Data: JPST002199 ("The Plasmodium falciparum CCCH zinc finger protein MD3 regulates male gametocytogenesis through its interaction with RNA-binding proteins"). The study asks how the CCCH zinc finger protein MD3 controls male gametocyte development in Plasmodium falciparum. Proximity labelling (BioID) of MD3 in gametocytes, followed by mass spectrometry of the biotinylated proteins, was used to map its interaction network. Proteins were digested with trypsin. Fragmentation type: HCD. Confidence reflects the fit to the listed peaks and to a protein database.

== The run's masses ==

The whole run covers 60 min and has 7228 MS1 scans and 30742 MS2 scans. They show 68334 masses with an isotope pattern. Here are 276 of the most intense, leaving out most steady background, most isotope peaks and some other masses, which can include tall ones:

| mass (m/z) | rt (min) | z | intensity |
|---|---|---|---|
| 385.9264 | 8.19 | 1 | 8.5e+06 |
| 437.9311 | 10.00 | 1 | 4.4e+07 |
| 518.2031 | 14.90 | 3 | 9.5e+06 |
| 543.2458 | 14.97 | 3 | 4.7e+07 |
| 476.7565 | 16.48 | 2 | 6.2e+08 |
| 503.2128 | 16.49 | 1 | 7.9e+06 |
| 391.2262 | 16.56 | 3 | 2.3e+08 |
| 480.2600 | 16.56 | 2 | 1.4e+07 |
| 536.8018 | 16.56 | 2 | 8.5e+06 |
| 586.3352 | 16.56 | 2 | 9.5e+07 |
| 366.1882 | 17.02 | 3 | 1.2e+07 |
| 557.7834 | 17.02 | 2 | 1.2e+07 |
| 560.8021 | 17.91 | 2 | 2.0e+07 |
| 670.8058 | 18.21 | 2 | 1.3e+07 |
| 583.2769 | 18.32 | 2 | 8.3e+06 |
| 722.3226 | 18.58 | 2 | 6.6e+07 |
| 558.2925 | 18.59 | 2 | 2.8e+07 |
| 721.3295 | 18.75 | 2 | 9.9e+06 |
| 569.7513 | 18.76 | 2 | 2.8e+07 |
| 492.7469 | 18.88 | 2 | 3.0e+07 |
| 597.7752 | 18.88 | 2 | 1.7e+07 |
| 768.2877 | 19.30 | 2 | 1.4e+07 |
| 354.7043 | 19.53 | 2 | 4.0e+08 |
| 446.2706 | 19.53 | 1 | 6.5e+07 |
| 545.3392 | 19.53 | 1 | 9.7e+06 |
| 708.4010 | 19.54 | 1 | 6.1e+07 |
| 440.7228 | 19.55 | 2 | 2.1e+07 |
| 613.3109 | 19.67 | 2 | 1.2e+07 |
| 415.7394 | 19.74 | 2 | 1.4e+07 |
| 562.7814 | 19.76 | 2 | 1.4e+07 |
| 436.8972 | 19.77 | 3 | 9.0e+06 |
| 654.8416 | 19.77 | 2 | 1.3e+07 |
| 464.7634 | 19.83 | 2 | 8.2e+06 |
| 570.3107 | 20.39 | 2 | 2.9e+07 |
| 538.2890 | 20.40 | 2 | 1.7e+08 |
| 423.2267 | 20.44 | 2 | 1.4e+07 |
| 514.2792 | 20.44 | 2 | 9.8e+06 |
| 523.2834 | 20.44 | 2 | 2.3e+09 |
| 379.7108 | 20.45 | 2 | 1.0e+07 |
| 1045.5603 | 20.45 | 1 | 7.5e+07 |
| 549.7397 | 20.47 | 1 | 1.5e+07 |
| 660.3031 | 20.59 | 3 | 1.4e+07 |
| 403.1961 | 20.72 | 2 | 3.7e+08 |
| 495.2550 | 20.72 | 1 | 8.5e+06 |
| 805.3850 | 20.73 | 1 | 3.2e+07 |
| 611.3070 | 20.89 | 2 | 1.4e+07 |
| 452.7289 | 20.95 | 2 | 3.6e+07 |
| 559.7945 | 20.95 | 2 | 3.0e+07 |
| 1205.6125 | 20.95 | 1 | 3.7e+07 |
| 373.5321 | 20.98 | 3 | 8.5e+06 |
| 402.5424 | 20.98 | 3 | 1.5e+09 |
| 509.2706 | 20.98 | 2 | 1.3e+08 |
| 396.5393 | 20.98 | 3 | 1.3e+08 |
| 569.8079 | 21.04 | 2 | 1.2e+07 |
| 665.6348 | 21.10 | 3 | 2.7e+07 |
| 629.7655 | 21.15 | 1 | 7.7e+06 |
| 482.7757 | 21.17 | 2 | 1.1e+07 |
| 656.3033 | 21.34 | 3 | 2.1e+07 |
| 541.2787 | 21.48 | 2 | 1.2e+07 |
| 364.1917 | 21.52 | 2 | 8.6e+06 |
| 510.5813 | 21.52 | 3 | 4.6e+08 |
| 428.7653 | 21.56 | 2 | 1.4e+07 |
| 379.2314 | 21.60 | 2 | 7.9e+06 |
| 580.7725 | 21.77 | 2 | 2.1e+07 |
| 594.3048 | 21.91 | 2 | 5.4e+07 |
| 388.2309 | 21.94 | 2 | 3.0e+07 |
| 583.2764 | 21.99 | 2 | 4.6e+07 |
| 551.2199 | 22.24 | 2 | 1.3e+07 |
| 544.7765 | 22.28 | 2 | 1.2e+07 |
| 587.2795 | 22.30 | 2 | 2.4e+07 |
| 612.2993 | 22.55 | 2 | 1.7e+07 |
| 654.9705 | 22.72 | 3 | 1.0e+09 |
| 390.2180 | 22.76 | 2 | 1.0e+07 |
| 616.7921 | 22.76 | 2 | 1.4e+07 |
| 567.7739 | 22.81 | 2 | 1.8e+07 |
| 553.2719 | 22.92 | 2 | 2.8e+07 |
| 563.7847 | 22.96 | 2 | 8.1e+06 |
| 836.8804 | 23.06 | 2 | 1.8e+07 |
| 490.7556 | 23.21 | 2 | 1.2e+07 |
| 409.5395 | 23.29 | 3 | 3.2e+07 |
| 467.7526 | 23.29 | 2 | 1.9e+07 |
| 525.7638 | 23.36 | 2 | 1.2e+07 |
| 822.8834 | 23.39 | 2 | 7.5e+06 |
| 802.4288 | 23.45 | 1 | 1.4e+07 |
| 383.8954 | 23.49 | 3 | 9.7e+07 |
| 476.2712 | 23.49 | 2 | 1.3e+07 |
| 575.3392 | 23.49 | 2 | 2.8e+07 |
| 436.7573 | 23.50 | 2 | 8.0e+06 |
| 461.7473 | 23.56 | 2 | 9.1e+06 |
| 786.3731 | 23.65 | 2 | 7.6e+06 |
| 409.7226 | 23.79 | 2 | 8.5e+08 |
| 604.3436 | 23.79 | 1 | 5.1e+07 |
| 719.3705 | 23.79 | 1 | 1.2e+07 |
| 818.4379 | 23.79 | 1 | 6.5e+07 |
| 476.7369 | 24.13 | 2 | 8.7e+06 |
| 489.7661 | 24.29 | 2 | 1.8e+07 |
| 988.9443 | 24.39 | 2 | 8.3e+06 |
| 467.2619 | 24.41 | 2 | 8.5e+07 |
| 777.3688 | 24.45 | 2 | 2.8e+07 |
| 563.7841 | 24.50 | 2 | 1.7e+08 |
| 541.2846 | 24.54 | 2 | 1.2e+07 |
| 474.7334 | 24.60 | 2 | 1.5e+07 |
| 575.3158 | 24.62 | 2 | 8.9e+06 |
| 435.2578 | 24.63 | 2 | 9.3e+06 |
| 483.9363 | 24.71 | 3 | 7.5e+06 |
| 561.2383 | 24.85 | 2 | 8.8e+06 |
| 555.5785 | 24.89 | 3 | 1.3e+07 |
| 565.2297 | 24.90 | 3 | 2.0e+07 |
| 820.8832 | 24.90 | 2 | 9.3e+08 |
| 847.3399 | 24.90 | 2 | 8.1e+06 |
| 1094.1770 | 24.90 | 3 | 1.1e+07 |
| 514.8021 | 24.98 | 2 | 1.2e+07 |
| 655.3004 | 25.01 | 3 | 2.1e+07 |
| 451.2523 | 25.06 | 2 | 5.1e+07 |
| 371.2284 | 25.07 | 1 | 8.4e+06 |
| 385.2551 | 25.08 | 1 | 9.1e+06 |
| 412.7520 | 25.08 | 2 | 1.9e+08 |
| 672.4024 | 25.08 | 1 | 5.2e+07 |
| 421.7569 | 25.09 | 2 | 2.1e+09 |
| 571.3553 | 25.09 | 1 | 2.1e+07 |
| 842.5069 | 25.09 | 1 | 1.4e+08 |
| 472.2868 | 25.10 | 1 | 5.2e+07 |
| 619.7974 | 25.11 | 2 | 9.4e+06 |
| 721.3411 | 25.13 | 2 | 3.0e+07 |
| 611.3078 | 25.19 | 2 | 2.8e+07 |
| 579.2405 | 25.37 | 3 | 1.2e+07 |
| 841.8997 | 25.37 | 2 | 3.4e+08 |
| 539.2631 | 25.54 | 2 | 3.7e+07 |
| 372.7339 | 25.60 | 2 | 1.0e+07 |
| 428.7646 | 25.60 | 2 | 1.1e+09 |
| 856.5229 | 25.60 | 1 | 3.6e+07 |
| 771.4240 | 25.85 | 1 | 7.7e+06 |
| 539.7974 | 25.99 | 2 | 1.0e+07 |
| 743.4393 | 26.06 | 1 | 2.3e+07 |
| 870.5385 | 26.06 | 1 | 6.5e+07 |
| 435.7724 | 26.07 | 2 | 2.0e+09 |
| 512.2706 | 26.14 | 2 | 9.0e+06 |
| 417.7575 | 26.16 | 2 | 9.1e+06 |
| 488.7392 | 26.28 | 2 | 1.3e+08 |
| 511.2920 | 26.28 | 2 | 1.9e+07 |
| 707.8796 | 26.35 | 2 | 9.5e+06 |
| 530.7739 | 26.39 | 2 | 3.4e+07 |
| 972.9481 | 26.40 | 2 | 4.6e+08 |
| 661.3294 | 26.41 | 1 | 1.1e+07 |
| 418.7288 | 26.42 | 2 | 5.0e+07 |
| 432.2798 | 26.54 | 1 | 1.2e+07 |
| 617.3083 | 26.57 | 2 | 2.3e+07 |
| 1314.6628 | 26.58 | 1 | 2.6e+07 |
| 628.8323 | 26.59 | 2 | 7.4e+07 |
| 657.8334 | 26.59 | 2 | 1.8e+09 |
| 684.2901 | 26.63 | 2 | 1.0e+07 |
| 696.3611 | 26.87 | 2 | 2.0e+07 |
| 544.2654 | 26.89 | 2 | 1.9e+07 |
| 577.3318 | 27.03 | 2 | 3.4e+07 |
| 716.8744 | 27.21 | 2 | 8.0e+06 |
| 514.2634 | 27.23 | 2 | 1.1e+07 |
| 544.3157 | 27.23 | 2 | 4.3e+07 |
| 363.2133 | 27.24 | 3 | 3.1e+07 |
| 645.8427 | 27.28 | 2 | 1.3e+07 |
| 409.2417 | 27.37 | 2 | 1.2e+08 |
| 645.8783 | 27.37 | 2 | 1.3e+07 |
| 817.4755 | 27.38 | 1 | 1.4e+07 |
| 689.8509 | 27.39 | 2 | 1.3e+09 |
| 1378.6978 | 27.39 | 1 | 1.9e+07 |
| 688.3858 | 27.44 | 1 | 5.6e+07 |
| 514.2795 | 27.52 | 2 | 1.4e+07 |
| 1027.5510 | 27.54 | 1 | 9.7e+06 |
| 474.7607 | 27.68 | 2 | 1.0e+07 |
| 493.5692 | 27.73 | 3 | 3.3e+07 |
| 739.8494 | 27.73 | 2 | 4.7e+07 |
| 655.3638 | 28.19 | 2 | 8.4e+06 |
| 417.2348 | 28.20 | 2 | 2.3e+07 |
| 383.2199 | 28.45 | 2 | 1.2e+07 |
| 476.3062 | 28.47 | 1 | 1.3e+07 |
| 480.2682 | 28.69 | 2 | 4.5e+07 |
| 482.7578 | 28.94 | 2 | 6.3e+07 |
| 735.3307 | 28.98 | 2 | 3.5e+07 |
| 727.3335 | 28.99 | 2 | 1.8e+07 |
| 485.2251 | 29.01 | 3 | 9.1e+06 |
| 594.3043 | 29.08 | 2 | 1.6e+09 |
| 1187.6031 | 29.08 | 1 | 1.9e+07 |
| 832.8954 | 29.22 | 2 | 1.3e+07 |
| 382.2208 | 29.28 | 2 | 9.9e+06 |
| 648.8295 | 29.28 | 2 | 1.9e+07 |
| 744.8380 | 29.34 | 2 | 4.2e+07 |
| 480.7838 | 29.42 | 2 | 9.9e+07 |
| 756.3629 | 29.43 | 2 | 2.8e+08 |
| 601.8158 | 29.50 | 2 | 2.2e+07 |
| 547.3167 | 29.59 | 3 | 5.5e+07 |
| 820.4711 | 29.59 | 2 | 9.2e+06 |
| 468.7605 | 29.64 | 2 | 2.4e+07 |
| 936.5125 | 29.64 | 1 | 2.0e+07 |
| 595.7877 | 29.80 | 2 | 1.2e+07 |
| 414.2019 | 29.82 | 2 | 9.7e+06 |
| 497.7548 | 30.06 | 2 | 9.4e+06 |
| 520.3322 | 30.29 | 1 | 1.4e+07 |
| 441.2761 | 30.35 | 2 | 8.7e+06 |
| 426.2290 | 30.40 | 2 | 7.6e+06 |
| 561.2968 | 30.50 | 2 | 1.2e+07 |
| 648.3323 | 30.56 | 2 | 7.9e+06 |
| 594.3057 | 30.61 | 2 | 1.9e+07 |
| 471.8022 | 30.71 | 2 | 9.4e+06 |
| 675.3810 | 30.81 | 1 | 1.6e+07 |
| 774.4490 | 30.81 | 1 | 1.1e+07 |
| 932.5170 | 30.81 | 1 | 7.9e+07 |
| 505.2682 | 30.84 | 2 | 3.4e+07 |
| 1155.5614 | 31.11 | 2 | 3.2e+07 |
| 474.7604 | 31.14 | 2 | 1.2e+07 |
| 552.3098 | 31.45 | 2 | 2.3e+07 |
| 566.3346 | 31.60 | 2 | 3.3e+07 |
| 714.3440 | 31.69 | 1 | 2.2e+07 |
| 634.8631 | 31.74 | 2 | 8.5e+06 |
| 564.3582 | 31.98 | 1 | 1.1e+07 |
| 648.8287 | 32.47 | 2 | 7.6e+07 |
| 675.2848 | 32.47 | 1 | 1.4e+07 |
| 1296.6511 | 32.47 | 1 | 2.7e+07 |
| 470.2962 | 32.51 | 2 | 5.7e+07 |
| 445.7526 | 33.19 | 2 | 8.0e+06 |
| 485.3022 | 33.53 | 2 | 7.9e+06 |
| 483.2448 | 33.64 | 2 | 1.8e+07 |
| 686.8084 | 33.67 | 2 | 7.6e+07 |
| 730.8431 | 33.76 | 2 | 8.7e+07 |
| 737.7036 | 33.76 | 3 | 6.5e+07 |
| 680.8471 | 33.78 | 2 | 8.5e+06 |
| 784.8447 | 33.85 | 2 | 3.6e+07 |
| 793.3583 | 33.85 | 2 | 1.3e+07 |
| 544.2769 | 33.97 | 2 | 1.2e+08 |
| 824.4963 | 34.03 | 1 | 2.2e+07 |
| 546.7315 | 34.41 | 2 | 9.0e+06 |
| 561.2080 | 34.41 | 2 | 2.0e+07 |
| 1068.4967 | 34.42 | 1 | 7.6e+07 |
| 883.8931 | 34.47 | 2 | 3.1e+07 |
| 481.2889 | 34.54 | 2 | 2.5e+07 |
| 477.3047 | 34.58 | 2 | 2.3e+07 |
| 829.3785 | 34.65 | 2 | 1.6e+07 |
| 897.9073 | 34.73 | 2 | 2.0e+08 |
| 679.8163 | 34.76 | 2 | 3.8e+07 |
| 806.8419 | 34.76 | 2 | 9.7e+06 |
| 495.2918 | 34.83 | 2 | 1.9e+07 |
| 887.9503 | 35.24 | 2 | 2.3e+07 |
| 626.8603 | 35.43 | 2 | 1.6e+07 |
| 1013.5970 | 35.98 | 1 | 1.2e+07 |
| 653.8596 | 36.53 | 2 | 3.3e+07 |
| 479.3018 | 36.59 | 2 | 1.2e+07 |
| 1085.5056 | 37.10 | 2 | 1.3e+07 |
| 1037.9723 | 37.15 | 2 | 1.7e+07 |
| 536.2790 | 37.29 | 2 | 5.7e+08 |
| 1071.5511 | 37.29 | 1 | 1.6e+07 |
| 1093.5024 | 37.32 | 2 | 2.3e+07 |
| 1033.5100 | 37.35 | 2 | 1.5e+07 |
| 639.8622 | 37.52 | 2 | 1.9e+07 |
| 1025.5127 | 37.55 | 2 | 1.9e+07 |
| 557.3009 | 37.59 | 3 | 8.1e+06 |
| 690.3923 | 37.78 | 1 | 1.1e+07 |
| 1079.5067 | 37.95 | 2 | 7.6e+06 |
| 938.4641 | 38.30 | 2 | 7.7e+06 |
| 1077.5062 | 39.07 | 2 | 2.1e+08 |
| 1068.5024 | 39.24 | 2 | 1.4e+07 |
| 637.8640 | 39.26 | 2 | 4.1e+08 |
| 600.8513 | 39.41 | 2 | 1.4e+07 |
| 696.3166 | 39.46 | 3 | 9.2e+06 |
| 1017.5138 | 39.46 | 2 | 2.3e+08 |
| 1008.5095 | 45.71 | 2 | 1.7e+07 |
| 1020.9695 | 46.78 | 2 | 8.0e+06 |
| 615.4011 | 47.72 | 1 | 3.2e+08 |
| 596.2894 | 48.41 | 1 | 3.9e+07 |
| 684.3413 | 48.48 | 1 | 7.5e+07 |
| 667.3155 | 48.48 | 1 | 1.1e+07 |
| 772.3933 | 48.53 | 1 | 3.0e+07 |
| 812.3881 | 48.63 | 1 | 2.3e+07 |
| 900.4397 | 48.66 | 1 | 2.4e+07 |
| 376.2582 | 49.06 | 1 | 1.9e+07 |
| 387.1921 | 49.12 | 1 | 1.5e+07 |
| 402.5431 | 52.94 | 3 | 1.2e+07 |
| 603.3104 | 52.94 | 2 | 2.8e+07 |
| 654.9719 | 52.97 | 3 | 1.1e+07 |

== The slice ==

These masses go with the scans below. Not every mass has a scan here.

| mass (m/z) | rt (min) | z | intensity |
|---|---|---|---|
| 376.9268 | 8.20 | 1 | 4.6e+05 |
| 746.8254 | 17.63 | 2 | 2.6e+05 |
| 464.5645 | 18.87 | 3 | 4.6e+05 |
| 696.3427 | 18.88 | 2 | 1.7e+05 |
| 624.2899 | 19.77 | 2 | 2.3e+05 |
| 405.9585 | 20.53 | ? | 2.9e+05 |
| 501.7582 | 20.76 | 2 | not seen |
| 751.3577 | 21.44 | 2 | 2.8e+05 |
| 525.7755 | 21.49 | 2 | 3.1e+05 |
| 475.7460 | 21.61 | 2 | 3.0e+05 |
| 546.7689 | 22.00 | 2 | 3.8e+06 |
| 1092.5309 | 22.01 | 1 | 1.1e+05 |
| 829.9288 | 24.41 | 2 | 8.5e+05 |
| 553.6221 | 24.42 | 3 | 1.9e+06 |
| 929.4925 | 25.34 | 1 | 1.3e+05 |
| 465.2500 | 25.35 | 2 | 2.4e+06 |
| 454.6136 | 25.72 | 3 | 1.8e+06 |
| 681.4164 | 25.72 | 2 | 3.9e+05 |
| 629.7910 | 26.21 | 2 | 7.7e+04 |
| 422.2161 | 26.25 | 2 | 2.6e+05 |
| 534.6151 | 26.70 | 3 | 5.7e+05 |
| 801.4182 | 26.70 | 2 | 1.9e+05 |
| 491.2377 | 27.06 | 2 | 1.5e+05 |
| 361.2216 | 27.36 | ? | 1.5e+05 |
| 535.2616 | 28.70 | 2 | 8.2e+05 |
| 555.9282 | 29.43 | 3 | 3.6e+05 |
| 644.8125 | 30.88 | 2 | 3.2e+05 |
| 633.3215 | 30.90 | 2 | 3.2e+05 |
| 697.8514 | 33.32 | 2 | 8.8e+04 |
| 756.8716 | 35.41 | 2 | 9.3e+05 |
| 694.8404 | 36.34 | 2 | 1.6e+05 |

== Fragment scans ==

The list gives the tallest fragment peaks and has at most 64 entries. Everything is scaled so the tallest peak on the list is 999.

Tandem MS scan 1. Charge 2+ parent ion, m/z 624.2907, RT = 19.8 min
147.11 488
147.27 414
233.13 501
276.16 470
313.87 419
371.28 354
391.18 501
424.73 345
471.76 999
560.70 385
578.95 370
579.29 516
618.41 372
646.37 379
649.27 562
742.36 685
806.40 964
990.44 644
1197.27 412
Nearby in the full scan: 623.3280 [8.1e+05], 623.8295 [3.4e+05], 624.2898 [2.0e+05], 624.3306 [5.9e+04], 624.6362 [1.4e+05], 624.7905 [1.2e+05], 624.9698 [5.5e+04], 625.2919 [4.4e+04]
Peak identities: 147.11 [y1], 276.16 [y2], 391.18 [y3], 649.27 [y5], 990.44 [y8]
Rank 1: GSINNLEEDEK
Reliability: 0.99

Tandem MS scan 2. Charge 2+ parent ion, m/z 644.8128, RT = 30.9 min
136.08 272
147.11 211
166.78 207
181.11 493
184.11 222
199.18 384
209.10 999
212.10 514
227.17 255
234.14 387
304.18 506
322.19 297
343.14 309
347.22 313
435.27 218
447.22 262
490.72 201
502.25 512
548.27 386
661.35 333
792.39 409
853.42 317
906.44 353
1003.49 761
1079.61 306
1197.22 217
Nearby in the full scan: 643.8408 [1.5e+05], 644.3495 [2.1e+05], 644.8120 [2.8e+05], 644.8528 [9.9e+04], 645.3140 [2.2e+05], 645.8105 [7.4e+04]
Peak identities: 147.11 [y1], 447.22 [y4], 548.27 [y5], 661.35 [y6], 792.39 [y7], 906.44 [y8], 1003.49 [y9], 502.25 [y9²⁺], 343.14 [internal-PNM]
Rank 1: DGIPNMLTGNEK
Reliability: 0.99

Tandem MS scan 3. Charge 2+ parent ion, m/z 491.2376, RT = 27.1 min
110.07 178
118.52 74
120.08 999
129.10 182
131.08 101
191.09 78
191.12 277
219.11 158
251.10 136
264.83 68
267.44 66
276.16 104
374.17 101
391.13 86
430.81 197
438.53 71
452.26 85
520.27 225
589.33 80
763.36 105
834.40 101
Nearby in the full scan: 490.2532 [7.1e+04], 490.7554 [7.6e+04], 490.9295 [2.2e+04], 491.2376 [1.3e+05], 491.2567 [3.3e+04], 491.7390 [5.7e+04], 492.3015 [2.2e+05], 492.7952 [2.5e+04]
Peak identities: 276.16 [y2], 520.27 [y4], 763.36 [y6], 834.40 [y7], 219.11 [b2], 129.10 [y1-H2O], 191.12 [a2], 374.17 [internal-PFE], 120.08 [F immonium]
Rank 1: FAENPFEK
Reliability: 0.99

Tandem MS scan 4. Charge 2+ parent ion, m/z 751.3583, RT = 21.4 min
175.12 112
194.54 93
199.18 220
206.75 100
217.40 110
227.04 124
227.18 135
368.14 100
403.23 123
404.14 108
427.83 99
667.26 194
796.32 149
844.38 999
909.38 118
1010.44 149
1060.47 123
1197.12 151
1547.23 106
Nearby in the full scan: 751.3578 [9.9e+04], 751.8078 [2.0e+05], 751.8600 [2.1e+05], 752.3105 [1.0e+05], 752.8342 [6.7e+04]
Peak identities: 175.12 [y1], 403.23 [y3], 844.38 [y7], 1060.47 [y9], 227.18 [b2], 199.18 [a2]
Rank 1: ILTNTDPNDDVER
Reliability: 0.90

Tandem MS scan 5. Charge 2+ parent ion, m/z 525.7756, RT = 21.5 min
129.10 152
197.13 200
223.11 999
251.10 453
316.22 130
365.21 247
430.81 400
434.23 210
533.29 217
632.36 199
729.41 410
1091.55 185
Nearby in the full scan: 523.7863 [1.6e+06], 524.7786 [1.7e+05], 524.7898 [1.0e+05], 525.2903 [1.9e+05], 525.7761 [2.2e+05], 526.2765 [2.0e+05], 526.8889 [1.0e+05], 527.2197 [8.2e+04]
Peak identities: 434.23 [y4], 533.29 [y5], 632.36 [y6], 729.41 [y7], 365.21 [y7²⁺], 251.10 [b2], 129.10 [y1-H2O], 223.11 [a2], 197.13 [internal-PV]
Rank 1: SYAPVVSAEK
Reliability: 0.99

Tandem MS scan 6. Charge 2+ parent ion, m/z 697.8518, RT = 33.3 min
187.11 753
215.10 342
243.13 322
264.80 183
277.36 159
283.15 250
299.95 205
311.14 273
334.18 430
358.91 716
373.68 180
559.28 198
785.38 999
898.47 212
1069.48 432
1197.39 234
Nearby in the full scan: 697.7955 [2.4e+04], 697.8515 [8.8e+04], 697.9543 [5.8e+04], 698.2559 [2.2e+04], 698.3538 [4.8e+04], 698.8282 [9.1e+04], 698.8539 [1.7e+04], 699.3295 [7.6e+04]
Peak identities: 559.28 [y5], 785.38 [y7], 898.47 [y8], 187.11 [b2], 334.18 [b3], 283.15 [internal-FY-CO], 311.14 [internal-FY]
Rank 1: SVFYIPEEAPSR
Reliability: 0.90

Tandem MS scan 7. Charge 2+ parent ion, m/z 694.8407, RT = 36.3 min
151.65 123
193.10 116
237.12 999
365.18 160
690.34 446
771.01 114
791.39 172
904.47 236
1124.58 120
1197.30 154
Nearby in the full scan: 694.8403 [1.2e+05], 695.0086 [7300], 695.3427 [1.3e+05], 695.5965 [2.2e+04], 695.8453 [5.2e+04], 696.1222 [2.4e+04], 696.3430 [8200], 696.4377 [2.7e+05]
Peak identities: 365.18 [y2], 690.34 [y5], 791.39 [y6], 904.47 [y7], 1124.58 [y9], 237.12 [a2]
Rank 1: TYGYLTPDLW[Dioxidation]K
Reliability: 0.90

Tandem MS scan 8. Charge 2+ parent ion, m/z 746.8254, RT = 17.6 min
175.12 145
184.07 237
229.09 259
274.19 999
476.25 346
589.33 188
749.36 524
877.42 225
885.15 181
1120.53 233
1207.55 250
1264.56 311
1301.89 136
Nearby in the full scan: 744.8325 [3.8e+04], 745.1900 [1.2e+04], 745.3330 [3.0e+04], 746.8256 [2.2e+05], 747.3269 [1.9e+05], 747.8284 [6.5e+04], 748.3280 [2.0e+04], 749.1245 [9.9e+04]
Peak identities: 175.12 [y1], 274.19 [y2], 476.25 [y4], 589.33 [y5], 749.36 [y6], 877.42 [y7], 1120.53 [y9], 1207.55 [y10], 1264.56 [y11], 229.09 [b2]
Rank 1: NNGSNEQC[Carbamidomethyl]ISDVR
Reliability: 0.99

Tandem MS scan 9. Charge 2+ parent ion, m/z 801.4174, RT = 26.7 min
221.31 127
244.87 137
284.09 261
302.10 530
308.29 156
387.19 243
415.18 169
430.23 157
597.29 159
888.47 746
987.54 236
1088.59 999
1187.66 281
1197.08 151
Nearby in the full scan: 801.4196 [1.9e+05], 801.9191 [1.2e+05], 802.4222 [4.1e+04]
Peak identities: 888.47 [y8], 987.54 [y9], 1088.59 [y10], 1187.66 [y11], 302.10 [b3], 415.18 [b4], 284.09 [b3-H2O], 597.29 [b6-H2O], 387.19 [a4]
Rank 1: EGDIVTVGQCRPLSK
Reliability: 0.90

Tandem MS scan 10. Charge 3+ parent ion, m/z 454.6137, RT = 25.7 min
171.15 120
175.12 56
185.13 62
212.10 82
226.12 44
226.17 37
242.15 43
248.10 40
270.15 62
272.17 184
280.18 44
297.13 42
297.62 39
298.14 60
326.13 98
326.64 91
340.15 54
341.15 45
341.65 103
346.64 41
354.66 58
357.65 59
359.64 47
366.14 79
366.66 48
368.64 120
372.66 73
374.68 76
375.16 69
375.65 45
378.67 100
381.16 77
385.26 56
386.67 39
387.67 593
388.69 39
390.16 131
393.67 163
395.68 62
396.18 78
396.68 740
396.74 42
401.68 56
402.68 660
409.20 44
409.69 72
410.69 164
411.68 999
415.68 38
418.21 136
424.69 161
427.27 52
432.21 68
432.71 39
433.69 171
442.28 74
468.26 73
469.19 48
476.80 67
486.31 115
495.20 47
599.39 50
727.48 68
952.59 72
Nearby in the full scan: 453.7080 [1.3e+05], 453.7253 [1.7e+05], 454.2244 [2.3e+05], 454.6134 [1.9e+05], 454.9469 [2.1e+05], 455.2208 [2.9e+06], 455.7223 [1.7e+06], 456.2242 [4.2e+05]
Peak identities: 175.12 [y1], 486.31 [y4], 599.39 [y5], 727.48 [y6], 952.59 [y8], 476.80 [y8²⁺], 171.15 [a2]
Rank 1: VVPNPQKLPITR
Reliability: 0.90

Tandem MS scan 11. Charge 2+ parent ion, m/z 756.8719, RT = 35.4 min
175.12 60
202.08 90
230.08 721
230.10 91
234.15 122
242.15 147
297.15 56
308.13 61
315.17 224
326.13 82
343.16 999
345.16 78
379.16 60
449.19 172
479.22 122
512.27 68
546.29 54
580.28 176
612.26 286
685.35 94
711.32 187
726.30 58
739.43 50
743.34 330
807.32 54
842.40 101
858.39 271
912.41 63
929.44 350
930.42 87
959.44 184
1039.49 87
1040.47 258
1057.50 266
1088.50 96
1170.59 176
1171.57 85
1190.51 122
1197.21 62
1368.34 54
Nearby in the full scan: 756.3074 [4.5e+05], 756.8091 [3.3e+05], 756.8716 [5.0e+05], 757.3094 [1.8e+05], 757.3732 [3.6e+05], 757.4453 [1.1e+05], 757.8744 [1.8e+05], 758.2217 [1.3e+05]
Peak identities: 234.15 [y2], 479.22 [y4], 580.28 [y5], 743.34 [y6], 842.40 [y7], 929.44 [y8], 1057.50 [y9], 1170.59 [y10], 230.08 [b2], 343.16 [b3], 726.30 [y6-NH3], 912.41 [y8-NH3], 1039.49 [y9-H2O], 1040.47 [y9-NH3], 326.13 [b3-NH3], 202.08 [a2], 315.17 [a3], 242.15 [internal-IQ], 379.16 [internal-YTN]
Rank 1: NDLIQSVYTNMSK
Reliability: 0.99

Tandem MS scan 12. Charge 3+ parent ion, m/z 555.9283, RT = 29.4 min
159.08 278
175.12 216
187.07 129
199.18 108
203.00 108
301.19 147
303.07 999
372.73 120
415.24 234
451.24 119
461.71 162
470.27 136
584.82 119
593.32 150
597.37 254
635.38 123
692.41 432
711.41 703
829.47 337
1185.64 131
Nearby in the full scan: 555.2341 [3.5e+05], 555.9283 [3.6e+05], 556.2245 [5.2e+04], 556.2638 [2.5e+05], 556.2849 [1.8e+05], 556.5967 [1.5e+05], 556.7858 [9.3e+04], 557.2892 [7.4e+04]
Peak identities: 175.12 [y1], 635.38 [y5], 692.41 [y6], 829.47 [y7], 415.24 [y7²⁺], 1185.64 [y10], 593.32 [y10²⁺], 187.07 [b2], 470.27 [y8-H2O²⁺], 584.82 [y10-NH3²⁺], 159.08 [a2]
Rank 1: GEM[Oxidation]M[Oxidation]DLQHGSLFLR
Reliability: 0.90

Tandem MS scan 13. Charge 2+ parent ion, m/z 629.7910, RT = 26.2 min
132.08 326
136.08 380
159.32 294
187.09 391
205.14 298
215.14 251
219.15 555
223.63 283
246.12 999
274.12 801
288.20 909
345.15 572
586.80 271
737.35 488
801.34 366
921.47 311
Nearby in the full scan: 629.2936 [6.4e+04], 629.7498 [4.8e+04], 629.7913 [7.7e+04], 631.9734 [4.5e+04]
Peak identities: 801.34 [y6], 274.12 [b2], 345.15 [b3], 737.35 [y6-CH4SO], 246.12 [a2], 136.08 [Y immonium]
Rank 1: SWAISQEM[Oxidation]YK
Reliability: 0.90

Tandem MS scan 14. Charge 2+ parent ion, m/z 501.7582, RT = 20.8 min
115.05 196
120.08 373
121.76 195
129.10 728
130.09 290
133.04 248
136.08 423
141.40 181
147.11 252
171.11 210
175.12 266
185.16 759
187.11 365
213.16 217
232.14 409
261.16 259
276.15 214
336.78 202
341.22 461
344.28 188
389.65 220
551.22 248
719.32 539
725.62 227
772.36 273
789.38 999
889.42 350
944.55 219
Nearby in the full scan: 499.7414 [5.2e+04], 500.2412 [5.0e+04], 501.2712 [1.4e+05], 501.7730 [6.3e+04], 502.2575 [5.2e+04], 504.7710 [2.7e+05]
Peak identities: 147.11 [y1], 276.15 [y2], 719.32 [y7], 889.42 [y9], 171.11 [b2], 341.22 [b4], 129.10 [y1-H2O], 130.09 [y1-NH3]
Rank 1: LGLGEGAEEK
Reliability: 0.95

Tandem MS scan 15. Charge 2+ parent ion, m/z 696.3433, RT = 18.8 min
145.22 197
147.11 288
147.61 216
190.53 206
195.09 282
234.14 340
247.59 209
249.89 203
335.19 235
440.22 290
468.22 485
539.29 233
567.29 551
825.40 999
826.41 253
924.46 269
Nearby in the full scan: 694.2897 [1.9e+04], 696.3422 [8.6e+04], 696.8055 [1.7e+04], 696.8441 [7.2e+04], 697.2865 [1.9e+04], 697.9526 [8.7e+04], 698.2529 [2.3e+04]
Peak identities: 147.11 [y1], 234.14 [y2], 335.19 [y3], 825.40 [y7], 924.46 [y8], 468.22 [b5], 567.29 [b6], 440.22 [a5], 539.29 [a6], 195.09 [internal-GH]
Rank 1: SSVGHVPTEYTSK
Reliability: 0.90

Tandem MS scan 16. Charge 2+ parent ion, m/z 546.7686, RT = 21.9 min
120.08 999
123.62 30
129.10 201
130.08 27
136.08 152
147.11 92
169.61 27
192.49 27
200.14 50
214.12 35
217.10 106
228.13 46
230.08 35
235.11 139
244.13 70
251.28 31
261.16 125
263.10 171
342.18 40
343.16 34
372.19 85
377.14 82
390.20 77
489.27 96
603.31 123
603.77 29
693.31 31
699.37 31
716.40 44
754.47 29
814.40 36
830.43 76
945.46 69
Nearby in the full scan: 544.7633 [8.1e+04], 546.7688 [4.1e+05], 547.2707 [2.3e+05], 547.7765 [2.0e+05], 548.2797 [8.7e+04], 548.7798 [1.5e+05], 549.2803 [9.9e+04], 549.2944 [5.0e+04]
Peak identities: 147.11 [y1], 261.16 [y2], 390.20 [y3], 489.27 [y4], 603.31 [y5], 716.40 [y6], 830.43 [y7], 945.46 [y8], 263.10 [b2], 377.14 [b3], 129.10 [y1-H2O], 130.08 [y1-NH3], 244.13 [y2-NH3], 372.19 [y3-H2O], 699.37 [y6-NH3], 235.11 [a2], 200.14 [internal-NL-CO], 214.12 [internal-NV], 228.13 [internal-NL], 230.08 [internal-DN], 342.18 [internal-NLN], 343.16 [internal-DNL], 120.08 [F immonium]
Rank 1: FDNLNVENK
Reliability: 0.99

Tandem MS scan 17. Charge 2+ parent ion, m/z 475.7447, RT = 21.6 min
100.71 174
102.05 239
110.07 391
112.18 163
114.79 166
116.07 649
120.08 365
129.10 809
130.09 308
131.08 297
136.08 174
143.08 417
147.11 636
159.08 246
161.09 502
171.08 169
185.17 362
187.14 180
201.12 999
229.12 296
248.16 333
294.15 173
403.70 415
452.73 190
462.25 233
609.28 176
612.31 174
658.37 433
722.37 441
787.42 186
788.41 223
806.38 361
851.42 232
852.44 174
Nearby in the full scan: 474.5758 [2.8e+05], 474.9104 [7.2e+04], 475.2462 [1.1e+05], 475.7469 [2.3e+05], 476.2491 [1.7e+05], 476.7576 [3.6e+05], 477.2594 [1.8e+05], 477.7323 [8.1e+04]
Peak identities: 147.11 [y1], 248.16 [y2], 462.25 [y4], 609.28 [y5], 722.37 [y6], 851.42 [y7], 229.12 [b2], 129.10 [y1-H2O], 130.09 [y1-NH3], 658.37 [y6-CH4SO], 787.42 [y7-CH4SO], 201.12 [a2], 102.05 [E immonium]
Rank 1: VELM[Oxidation]DVTK
Reliability: 0.99

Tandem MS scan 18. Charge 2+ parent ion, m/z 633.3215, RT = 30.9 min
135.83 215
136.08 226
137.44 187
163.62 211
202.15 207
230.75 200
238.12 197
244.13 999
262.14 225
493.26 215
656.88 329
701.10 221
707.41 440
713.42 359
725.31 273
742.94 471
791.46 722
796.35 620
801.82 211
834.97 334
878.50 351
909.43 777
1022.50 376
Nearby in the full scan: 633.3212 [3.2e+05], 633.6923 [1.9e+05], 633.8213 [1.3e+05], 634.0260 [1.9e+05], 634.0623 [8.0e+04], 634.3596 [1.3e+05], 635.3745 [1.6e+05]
Peak identities: 262.14 [y2], 725.31 [y6], 796.35 [y7], 909.43 [y8], 1022.50 [y9], 244.13 [b3]
Rank 1: SGVIIANFSDDK
Reliability: 0.90

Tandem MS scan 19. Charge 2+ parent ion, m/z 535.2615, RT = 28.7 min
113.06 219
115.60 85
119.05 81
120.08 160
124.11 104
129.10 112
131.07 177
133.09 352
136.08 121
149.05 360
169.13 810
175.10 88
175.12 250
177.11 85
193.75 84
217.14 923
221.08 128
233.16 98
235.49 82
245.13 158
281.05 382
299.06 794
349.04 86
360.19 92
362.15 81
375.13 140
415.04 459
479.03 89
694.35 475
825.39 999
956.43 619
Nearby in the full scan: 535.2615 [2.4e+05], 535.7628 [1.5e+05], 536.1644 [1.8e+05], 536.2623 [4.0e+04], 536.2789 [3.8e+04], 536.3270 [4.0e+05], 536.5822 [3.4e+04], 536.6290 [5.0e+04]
Peak identities: 175.12 [y1], 694.35 [y5], 825.39 [y6], 956.43 [y7], 245.13 [b2], 217.14 [a2], 375.13 [internal-MNE], 136.08 [Y immonium]
Rank 1: IMMNEIYR
Reliability: 0.98

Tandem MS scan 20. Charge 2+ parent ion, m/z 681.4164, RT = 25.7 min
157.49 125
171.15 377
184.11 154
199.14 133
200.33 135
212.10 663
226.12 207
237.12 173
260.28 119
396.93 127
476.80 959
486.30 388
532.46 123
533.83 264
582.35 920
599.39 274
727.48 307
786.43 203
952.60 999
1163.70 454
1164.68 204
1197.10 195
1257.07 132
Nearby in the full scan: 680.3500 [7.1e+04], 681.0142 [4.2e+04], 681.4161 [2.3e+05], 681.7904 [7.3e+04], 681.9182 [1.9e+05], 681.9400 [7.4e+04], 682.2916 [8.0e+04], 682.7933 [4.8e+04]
Same neutral mass as scan 10, at another charge and at about the same time. The peaks in common include that scan's y4, y5, y6, y8 and y8²⁺.
Peak identities: 486.30 [y4], 599.39 [y5], 727.48 [y6], 952.60 [y8], 476.80 [y8²⁺], 533.83 [y9²⁺], 1163.70 [y10], 582.35 [y10²⁺], 199.14 [b2], 171.15 [a2], 184.11 [internal-PN-CO], 212.10 [internal-PN], 226.12 [internal-PQ]
Rank 1: VVPNPQKLPITR
Reliability: 0.99

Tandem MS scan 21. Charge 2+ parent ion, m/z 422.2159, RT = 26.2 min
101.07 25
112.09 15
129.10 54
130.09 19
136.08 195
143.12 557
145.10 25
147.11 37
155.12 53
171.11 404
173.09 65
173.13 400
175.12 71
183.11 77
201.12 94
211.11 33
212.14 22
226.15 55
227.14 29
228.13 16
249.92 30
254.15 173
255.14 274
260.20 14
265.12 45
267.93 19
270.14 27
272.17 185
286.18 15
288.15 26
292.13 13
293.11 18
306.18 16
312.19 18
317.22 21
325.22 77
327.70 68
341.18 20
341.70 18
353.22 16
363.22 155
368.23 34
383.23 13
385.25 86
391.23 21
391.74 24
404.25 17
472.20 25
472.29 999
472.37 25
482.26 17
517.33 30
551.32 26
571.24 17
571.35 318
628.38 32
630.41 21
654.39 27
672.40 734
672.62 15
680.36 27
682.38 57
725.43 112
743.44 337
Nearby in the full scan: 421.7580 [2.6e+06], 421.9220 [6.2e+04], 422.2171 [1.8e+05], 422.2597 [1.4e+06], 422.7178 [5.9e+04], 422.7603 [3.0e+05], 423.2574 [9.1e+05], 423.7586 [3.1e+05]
Peak identities: 147.11 [y1], 260.20 [y2], 317.22 [y3], 404.25 [y4], 551.32 [y5], 680.36 [y6], 293.11 [b2], 129.10 [y1-H2O], 130.09 [y1-NH3], 265.12 [a2], 136.08 [Y immonium]
Rank 1: YEFSGLK
Reliability: 0.90

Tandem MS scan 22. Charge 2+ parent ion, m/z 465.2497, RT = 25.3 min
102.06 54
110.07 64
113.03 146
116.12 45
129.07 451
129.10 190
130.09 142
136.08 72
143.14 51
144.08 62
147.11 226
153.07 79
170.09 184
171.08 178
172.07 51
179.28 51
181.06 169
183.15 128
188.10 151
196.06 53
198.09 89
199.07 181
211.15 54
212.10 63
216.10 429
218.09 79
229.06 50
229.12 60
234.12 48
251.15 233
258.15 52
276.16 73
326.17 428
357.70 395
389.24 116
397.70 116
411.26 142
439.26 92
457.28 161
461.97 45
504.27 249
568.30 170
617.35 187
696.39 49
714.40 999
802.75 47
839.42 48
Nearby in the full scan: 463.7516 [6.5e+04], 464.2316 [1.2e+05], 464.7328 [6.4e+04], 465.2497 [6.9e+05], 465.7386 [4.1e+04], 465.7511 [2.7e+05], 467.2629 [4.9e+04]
Peak identities: 147.11 [y1], 276.16 [y2], 389.24 [y3], 504.27 [y4], 617.35 [y5], 714.40 [y6], 357.70 [y6²⁺], 216.10 [b2], 129.10 [y1-H2O], 130.09 [y1-NH3], 258.15 [y2-H2O], 696.39 [y6-H2O], 198.09 [b2-H2O], 199.07 [b2-NH3], 188.10 [a2], 183.15 [internal-PL-CO], 211.15 [internal-PL], 212.10 [internal-NP], 229.12 [internal-LD], 326.17 [internal-PLD], 439.26 [internal-PLDL], 568.30 [internal-PLDLE], 102.06 [E immonium]
Rank 1: TNPLDLEK
Reliability: 0.99

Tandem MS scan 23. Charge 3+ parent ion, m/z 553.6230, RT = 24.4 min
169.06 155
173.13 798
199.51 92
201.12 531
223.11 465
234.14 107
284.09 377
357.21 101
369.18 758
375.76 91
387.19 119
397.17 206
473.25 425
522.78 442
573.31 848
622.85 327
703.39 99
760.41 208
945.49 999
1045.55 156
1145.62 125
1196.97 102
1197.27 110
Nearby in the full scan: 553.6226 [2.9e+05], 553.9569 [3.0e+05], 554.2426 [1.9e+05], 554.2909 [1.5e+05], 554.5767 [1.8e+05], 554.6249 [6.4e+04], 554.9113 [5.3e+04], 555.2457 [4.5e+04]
Peak identities: 234.14 [y2], 760.41 [y6], 945.49 [y8], 473.25 [y8²⁺], 522.78 [y9²⁺], 1145.62 [y10], 573.31 [y10²⁺], 622.85 [y11²⁺], 169.06 [b2-H2O], 284.09 [b3-H2O], 397.17 [b4-H2O], 173.13 [internal-VT-CO], 201.12 [internal-VT], 357.21 [internal-VTVG]
Rank 1: EGDIVTVGQC[Carbamidomethyl]RPLSK
Reliability: 0.90

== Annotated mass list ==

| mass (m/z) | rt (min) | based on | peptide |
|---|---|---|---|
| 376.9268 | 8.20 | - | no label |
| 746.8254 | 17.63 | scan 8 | NNGSNEQC[Carbamidomethyl]ISDVR |
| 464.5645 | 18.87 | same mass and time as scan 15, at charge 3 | SSVGHVPTEYTSK |
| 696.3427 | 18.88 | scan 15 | SSVGHVPTEYTSK |
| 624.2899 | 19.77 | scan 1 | GSINNLEEDEK |
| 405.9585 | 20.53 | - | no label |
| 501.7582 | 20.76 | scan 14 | LGLGEGAEEK |
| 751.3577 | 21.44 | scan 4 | ILTNTDPNDDVER |
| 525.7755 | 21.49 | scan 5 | SYAPVVSAEK |
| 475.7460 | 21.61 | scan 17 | VELM[Oxidation]DVTK |
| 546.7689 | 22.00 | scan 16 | FDNLNVENK |
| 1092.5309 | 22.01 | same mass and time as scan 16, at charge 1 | FDNLNVENK |
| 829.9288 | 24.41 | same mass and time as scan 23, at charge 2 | EGDIVTVGQC[Carbamidomethyl]RPLSK |
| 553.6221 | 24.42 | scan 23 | EGDIVTVGQC[Carbamidomethyl]RPLSK |
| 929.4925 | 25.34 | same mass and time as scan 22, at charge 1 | TNPLDLEK |
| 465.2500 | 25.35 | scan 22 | TNPLDLEK |
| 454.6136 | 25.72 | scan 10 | VVPNPQKLPITR |
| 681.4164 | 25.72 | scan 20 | VVPNPQKLPITR |
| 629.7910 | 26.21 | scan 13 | SWAISQEM[Oxidation]YK |
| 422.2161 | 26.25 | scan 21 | YEFSGLK |
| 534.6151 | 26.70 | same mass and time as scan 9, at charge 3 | EGDIVTVGQCRPLSK |
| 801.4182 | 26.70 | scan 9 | EGDIVTVGQCRPLSK |
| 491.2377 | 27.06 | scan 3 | FAENPFEK |
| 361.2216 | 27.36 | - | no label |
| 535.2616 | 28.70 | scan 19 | IMMNEIYR |
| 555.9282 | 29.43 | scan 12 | GEM[Oxidation]M[Oxidation]DLQHGSLFLR |
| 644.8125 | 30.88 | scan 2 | DGIPNMLTGNEK |
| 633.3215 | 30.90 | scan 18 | SGVIIANFSDDK |
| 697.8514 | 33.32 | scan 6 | SVFYIPEEAPSR |
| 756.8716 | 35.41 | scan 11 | NDLIQSVYTNMSK |
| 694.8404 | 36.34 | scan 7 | TYGYLTPDLW[Dioxidation]K |